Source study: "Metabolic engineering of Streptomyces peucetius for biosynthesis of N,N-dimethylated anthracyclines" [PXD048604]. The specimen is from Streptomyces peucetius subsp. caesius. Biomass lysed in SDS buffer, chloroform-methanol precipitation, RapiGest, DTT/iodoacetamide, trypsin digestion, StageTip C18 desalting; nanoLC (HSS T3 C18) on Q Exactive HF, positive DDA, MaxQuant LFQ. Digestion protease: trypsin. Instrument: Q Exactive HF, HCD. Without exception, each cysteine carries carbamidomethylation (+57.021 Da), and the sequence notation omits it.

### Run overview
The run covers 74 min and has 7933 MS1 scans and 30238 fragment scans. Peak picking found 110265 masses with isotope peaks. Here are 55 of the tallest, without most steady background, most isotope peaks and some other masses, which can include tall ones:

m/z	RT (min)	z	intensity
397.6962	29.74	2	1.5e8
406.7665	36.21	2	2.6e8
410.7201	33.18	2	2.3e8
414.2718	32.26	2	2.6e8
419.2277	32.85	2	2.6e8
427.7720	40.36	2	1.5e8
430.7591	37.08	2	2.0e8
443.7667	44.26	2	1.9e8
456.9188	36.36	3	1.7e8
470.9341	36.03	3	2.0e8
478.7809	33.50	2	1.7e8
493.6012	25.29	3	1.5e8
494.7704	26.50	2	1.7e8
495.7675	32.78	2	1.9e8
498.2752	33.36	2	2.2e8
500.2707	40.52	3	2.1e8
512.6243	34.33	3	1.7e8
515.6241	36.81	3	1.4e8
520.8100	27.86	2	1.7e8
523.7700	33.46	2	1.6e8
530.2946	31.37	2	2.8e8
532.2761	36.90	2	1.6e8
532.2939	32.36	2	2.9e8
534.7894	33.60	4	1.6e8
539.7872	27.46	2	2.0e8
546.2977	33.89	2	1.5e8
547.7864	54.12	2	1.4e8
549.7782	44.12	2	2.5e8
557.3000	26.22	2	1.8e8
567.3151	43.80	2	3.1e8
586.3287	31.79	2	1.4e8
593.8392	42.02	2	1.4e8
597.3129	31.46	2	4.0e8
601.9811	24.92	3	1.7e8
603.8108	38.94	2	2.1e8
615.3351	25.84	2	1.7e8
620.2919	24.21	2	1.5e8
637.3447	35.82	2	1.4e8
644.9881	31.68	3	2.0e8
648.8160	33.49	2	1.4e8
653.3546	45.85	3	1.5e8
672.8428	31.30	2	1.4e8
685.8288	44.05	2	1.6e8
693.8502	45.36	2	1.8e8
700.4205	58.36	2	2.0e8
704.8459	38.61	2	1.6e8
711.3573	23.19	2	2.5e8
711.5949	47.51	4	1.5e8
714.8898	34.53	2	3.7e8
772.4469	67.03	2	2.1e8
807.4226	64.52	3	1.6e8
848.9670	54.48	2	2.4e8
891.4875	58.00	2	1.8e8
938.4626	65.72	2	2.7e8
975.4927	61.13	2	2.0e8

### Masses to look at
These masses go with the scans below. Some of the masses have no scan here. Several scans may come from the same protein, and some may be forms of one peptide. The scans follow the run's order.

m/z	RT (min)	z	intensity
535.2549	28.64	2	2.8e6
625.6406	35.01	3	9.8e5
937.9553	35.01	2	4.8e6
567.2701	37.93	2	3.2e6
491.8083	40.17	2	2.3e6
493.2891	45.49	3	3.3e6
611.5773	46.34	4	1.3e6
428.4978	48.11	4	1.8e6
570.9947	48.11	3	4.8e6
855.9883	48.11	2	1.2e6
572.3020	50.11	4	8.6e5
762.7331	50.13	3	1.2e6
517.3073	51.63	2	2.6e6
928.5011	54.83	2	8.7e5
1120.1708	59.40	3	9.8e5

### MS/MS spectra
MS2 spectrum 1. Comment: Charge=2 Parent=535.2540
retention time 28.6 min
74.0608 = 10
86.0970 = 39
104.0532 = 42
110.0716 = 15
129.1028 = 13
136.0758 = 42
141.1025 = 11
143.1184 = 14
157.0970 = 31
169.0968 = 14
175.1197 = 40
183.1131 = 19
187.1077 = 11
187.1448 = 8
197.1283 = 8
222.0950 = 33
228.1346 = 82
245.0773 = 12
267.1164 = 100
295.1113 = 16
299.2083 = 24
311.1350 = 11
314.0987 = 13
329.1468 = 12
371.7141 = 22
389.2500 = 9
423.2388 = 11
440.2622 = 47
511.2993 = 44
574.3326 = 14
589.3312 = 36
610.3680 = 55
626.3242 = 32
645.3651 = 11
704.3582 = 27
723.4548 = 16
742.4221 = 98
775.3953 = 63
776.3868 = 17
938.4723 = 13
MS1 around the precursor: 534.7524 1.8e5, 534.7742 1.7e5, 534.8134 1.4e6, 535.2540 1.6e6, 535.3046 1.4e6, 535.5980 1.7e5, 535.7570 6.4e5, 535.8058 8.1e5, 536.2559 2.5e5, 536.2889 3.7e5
Peptide call: MYADAETIR (near certain, 99%)
Identified fragments: y(1) (175.1197), y(3) (389.2500), y(5) (589.3312), y(6) (704.3582), y(7) (775.3953), b(2) (295.1113), a(2) (267.1164), immonium T (74.0608), immonium L/I (86.0970), immonium M (104.0532), immonium Y (136.0758)
Likely interfering peptide: VGAVPAAATVGR, 2+, precursor 534.81. Ions: b(2) (157.0970), b(3) (228.1346), y(6) (574.3326), y(7) (645.3651), y(8) (742.4221)

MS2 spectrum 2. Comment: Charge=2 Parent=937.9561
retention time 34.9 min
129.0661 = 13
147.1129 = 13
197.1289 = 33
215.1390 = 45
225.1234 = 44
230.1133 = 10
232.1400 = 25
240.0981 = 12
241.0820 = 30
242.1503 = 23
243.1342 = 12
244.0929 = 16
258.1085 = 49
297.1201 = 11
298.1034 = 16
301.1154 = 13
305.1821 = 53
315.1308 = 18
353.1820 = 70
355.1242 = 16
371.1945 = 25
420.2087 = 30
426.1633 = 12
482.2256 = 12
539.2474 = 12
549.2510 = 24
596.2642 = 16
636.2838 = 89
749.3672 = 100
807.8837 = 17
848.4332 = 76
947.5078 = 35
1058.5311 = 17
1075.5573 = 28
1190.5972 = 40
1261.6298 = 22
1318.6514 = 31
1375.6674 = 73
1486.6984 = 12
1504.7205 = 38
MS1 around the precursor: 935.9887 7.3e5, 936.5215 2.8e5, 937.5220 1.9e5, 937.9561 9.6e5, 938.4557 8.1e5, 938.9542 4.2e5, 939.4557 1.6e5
Peptide call: ELQEGGADQVVLSEDGTK (near certain, 99%)
Identified fragments: y(1) (147.1129), y(3) (305.1821), y(4) (420.2087), y(5) (549.2510), y(6) (636.2838), y(7) (749.3672), y(8) (848.4332), y(9) (947.5078), y(10) (1075.5573), y(11) (1190.5972), y(12) (1261.6298), y(13) (1318.6514), y(14) (1375.6674), y(15) (1504.7205), b(2) (243.1342), b(3) (371.1945), y(10)-NH3 (1058.5311), y(15)-H2O (1486.6984), y(16)-H2O^2 (807.8837), b(2)-H2O (225.1234), b(3)-H2O (353.1820), b(4)-H2O (482.2256), b(5)-H2O (539.2474), b(6)-H2O (596.2642), a(2) (215.1390), int(GA) (129.0661), int(QE-CO) (230.1133), int(QE-H2O) (240.0981), int(LQ) (242.1503), int(DQ) (244.0929), int(QE) (258.1085), int(QEG-H2O) (297.1201), int(GGAD) (301.1154), int(QEG) (315.1308)

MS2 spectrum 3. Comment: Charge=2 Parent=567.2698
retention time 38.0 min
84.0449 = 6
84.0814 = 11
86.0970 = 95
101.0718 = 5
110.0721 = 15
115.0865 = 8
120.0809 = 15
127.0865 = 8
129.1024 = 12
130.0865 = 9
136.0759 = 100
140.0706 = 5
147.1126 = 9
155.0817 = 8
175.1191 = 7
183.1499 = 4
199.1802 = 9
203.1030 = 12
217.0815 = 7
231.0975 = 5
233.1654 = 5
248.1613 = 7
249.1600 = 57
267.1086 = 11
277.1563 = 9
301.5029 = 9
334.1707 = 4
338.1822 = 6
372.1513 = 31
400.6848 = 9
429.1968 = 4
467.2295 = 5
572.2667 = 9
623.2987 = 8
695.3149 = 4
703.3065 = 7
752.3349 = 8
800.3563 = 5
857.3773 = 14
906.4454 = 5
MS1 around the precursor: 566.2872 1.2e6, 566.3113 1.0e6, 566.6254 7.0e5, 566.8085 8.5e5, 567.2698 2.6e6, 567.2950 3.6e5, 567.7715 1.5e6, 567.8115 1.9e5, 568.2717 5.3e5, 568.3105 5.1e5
Peptide call: IYGPMSLHES (near certain, 99%)
Identified fragments: y(3) (372.1513), y(5) (572.2667), y(6) (703.3065), y(7) (800.3563), y(7)^2 (400.6848), y(8) (857.3773), y(8)^2 (429.1968), b(2) (277.1563), b(3) (334.1707), y(2)-H2O (217.0815), y(4)-H2O (467.2295), a(2) (249.1600), int(GP-CO) (127.0865), int(GP) (155.0817), int(HE) (267.1086), int(SLH) (338.1822), int(PMSLHE) (695.3149), immonium E-H2O (84.0449), immonium L/I (86.0970), immonium H (110.0721), immonium Y (136.0759)

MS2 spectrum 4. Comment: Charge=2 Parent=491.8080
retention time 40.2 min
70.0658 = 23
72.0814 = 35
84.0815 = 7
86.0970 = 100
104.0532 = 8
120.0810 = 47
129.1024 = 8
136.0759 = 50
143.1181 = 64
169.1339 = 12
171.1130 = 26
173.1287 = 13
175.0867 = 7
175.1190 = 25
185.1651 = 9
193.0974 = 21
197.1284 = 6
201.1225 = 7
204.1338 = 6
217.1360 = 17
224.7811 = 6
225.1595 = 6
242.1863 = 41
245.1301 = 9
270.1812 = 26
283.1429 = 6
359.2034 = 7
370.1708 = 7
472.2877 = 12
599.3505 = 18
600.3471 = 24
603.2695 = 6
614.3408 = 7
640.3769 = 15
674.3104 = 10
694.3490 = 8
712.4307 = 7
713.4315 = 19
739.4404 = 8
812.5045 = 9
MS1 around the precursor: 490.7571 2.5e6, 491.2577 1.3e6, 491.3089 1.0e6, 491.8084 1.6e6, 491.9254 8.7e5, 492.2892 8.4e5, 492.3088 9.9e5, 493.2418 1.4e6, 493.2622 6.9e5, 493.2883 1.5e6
Peptide call: AVVLQLSPR (near certain, 99%)
Identified fragments: y(1) (175.1190), y(3) (359.2034), y(4) (472.2877), y(5) (600.3471), y(6) (713.4315), y(7) (812.5045), b(2) (171.1130), b(3) (270.1812), a(2) (143.1181), a(3) (242.1863), int(LS-CO) (173.1287), int(LS) (201.1225), immonium P (70.0658), immonium V (72.0814), immonium L/I (86.0970)

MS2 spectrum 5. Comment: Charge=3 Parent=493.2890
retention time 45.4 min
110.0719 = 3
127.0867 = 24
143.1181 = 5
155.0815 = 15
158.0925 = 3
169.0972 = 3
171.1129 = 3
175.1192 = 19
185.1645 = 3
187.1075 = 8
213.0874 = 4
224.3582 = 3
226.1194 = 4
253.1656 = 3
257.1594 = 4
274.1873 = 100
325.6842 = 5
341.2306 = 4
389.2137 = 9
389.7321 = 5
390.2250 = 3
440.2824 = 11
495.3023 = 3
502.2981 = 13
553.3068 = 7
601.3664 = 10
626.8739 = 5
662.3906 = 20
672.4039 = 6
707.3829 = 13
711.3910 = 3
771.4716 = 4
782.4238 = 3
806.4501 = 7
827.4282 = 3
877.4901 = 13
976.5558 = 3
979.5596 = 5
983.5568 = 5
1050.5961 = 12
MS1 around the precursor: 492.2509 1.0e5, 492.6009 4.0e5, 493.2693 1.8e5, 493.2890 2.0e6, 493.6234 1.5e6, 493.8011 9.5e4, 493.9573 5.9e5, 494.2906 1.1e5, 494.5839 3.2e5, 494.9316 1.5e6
Peptide call: TTGRLRMFAAVVR (toss-up, 45%)
Identified fragments: y(1) (175.1192), y(2) (274.1873), y(6) (662.3906), b(10)^2 (553.3068), y(1)-NH3 (158.0925), y(2)-NH3 (257.1594), int(AV-CO) (143.1181), int(AV) (171.1129)

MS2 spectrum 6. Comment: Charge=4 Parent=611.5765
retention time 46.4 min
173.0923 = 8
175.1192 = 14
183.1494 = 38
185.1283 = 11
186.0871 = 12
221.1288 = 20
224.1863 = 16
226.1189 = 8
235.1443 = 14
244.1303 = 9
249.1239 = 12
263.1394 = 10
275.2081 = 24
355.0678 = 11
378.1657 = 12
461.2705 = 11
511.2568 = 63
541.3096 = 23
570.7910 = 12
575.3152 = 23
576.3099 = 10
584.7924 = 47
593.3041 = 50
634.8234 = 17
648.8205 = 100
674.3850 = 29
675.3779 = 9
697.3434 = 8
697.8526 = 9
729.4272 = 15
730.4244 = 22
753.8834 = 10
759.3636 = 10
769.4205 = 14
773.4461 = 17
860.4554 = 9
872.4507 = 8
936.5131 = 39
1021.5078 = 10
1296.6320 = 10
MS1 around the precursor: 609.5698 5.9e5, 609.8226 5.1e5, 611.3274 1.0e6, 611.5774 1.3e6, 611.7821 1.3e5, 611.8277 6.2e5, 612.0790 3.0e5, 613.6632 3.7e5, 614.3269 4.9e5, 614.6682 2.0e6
Peptide call: RLGVDVEHDFQPIYVVNADKK as its M+1 isotope (near certain, 99%)
Identified fragments: y(2) (275.2081), y(4) (461.2705), y(5) (575.3152), y(6) (674.3850), y(7) (773.4461), y(8) (936.5131), b(5) (541.3096), b(7) (769.4205), b(9) (1021.5078), b(9)^2 (511.2568), b(10)^2 (584.7924), b(11) (1296.6320), b(11)^2 (648.8205), b(12)^2 (697.3434), b(13)^2 (753.8834), int(NA) (186.0871), int(QP) (226.1189), int(YV-CO) (235.1443), int(DK) (244.1303), int(YV) (263.1394)

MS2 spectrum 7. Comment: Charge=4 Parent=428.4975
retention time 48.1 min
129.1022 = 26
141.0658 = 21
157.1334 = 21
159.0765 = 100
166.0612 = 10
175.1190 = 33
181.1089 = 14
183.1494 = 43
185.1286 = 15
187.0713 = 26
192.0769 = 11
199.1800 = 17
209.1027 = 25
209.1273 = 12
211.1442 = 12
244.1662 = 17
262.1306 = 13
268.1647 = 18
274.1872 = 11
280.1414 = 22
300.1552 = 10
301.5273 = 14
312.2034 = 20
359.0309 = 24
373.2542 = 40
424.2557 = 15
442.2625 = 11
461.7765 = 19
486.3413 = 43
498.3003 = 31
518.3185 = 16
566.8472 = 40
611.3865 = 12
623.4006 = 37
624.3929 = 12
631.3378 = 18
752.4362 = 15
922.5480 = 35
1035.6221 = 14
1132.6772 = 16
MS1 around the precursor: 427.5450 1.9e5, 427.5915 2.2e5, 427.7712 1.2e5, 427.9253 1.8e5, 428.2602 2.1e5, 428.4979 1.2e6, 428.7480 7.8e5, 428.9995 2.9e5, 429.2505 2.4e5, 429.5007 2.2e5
Peptide call: DALAAHPLGLEHLVVR (near certain, 99%)
Identified fragments: y(1) (175.1190), y(2) (274.1872), y(3) (373.2542), y(4) (486.3413), y(5) (623.4006), y(5)^2 (312.2034), y(6) (752.4362), y(8) (922.5480), y(8)^2 (461.7765), y(9) (1035.6221), y(9)^2 (518.3185), y(10) (1132.6772), y(10)^2 (566.8472), b(2) (187.0713), b(3) (300.1552), y(7)-H2O^2 (424.2557), a(2) (159.0765), int(AL-CO) (157.1334), int(AH-CO) (181.1089), int(PL-CO) (183.1494), int(AL) (185.1286), int(AH) (209.1027), int(PL) (211.1442), int(PLG) (268.1647), int(AAH) (280.1414)

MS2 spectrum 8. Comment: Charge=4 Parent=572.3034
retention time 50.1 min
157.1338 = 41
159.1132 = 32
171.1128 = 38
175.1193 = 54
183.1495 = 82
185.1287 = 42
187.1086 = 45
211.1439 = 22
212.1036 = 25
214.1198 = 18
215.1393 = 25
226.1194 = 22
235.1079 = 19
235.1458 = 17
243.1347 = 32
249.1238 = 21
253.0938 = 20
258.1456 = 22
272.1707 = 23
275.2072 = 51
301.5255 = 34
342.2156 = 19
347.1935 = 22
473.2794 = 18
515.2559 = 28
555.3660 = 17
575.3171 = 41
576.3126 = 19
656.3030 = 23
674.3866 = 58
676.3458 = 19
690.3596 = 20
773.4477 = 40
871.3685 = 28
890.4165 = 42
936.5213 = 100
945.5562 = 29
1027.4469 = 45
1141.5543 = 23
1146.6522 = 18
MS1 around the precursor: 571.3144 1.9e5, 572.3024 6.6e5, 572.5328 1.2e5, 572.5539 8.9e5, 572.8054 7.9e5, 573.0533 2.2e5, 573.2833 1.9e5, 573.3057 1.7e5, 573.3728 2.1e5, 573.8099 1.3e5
Peptide call: LGVDVEHDFQPIYVVNADKK (very likely, 90%)
Identified fragments: y(2) (275.2072), y(5) (575.3171), y(6) (674.3866), y(7) (773.4477), y(8) (936.5213), y(10) (1146.6522), b(2) (171.1128), y(3)-NH3^2 (187.1086), int(PIYV) (473.2794)

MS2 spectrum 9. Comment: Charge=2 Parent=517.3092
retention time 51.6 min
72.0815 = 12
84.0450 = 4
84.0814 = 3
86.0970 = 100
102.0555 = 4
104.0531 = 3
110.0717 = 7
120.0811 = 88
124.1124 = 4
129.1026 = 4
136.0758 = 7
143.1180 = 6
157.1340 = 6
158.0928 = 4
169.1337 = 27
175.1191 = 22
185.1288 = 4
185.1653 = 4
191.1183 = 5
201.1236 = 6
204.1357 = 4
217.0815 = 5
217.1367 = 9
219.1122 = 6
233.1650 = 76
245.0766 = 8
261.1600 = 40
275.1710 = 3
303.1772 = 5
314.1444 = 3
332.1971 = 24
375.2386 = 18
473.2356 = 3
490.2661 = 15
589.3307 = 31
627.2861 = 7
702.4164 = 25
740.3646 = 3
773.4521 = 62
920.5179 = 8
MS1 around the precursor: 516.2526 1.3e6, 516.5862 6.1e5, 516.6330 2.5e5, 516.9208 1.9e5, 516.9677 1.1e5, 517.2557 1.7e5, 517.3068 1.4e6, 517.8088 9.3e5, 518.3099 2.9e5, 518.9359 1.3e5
Peptide call: LFALVDTVR (near certain, 99%)
Identified fragments: y(1) (175.1191), y(3) (375.2386), y(4) (490.2661), y(5) (589.3307), y(6) (702.4164), y(7) (773.4521), y(8) (920.5179), b(2) (261.1600), b(3) (332.1971), y(1)-NH3 (158.0928), y(4)-NH3 (473.2356), a(2) (233.1650), int(AL-CO) (157.1340), int(AL) (185.1288), int(FA-CO) (191.1183), int(TV) (201.1236), int(DT) (217.0815), int(FA) (219.1122), immonium V (72.0815), immonium L/I (86.0970), immonium F (120.0811)

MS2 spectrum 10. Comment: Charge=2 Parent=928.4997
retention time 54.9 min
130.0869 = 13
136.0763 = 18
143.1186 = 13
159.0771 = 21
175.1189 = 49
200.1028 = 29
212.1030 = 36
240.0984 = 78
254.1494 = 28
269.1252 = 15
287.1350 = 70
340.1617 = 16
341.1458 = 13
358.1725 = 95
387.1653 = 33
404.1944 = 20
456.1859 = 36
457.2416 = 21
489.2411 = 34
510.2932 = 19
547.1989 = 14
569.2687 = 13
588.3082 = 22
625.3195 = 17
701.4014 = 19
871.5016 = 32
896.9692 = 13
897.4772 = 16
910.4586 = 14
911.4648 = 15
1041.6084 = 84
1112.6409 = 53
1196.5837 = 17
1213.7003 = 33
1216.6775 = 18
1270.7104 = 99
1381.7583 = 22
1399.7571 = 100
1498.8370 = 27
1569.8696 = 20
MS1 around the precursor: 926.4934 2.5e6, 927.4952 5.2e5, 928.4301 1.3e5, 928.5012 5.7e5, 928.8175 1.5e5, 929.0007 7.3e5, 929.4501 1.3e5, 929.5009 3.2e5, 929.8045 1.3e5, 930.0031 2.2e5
Peptide call: SAQAVEGTALGGLLVNAER (near certain, 99%)
Identified fragments: y(1) (175.1189), y(4) (489.2411), y(5) (588.3082), y(6) (701.4014), y(8) (871.5016), y(10) (1041.6084), y(11) (1112.6409), y(12) (1213.7003), y(13) (1270.7104), y(14) (1399.7571), y(15) (1498.8370), y(16) (1569.8696), b(2) (159.0771), b(3) (287.1350), b(4) (358.1725), b(5) (457.2416), y(14)-H2O (1381.7583), b(3)-H2O (269.1252), b(4)-H2O (340.1617), b(4)-NH3 (341.1458), b(10)-H2O (910.4586), b(10)-NH3 (911.4648), int(AQ) (200.1028)

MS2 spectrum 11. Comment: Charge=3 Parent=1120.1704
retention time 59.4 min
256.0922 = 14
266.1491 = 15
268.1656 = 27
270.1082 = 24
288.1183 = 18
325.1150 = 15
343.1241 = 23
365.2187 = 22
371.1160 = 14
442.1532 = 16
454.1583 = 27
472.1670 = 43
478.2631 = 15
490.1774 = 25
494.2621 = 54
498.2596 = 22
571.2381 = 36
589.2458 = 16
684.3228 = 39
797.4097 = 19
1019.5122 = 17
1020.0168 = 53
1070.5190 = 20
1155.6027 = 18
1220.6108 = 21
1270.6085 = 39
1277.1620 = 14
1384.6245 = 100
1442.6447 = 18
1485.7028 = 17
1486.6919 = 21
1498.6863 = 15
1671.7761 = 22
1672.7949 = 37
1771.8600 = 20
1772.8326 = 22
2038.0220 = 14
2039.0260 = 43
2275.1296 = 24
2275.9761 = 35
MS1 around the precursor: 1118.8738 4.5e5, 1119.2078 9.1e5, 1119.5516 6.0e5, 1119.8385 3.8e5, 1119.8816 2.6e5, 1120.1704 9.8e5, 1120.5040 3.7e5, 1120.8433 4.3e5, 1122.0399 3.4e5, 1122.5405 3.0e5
Peptide call: SDGTEVPPAVEPEEFTTQGDAESWIGEHWR as its M+2 isotope (very likely, 85%)
Identified fragments: y(3) (498.2596), y(5) (684.3228), y(6) (797.4097), y(8) (1070.5190), y(10) (1270.6085), y(12) (1442.6447), y(14) (1671.7761), y(15) (1772.8326), y(24)^2 (1384.6245), b(5) (490.1774), b(6) (589.2458), b(28)^2 (1498.6863), b(4)-H2O (343.1241), b(5)-H2O (472.1670), b(6)-H2O (571.2381), int(PPA) (266.1491), int(PAV) (268.1656), int(GTE-H2O) (270.1082), int(GTE) (288.1183), int(VPPA) (365.2187), int(PPAVE) (494.2621)

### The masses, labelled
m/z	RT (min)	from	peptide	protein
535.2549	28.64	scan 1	MYADAETIR	-
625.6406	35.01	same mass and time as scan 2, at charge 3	ELQEGGADQVVLSEDGTK	Mtc1 family protein (A0ABY6I4N8)
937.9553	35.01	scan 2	ELQEGGADQVVLSEDGTK	Mtc1 family protein (A0ABY6I4N8)
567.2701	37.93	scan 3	IYGPMSLHES	Mtc1 family protein (A0ABY6I4N8)
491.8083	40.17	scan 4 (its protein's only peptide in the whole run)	AVVLQLSPR	MarR family transcriptional regulator (A0ABY6IDQ9) (rests on one peptide)
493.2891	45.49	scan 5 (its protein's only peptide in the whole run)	TTGRLRMFAAVVR (only a guess)	Aldehyde dehydrogenase (NADP(+)) (A0ABY6I5U4), if the peptide is right (rests on one peptide)
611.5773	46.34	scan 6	RLGVDVEHDFQPIYVVNADKK as its M+1 isotope	topA
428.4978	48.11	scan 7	DALAAHPLGLEHLVVR	-
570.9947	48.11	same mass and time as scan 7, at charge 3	DALAAHPLGLEHLVVR	-
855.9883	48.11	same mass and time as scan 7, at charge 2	DALAAHPLGLEHLVVR	-
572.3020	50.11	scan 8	LGVDVEHDFQPIYVVNADKK	topA
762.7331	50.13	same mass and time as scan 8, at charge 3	LGVDVEHDFQPIYVVNADKK	topA
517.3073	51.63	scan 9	LFALVDTVR	-
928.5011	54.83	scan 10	SAQAVEGTALGGLLVNAER	-
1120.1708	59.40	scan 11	SDGTEVPPAVEPEEFTTQGDAESWIGEHWR as its M+2 isotope	Mtc1 family protein (A0ABY6I4N8)

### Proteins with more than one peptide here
- Scans 2, 3 and 11: 3 peptides of Mtc1 family protein (OGH68_09540, A0ABY6I4N8). These scans cover residues 10-67 of its 67 residues.
- Scans 6 and 8: 2 peptides of DNA topoisomerase 1 (topA, A0ABY6I9D3). These scans cover residues 63-83 of its 941 residues.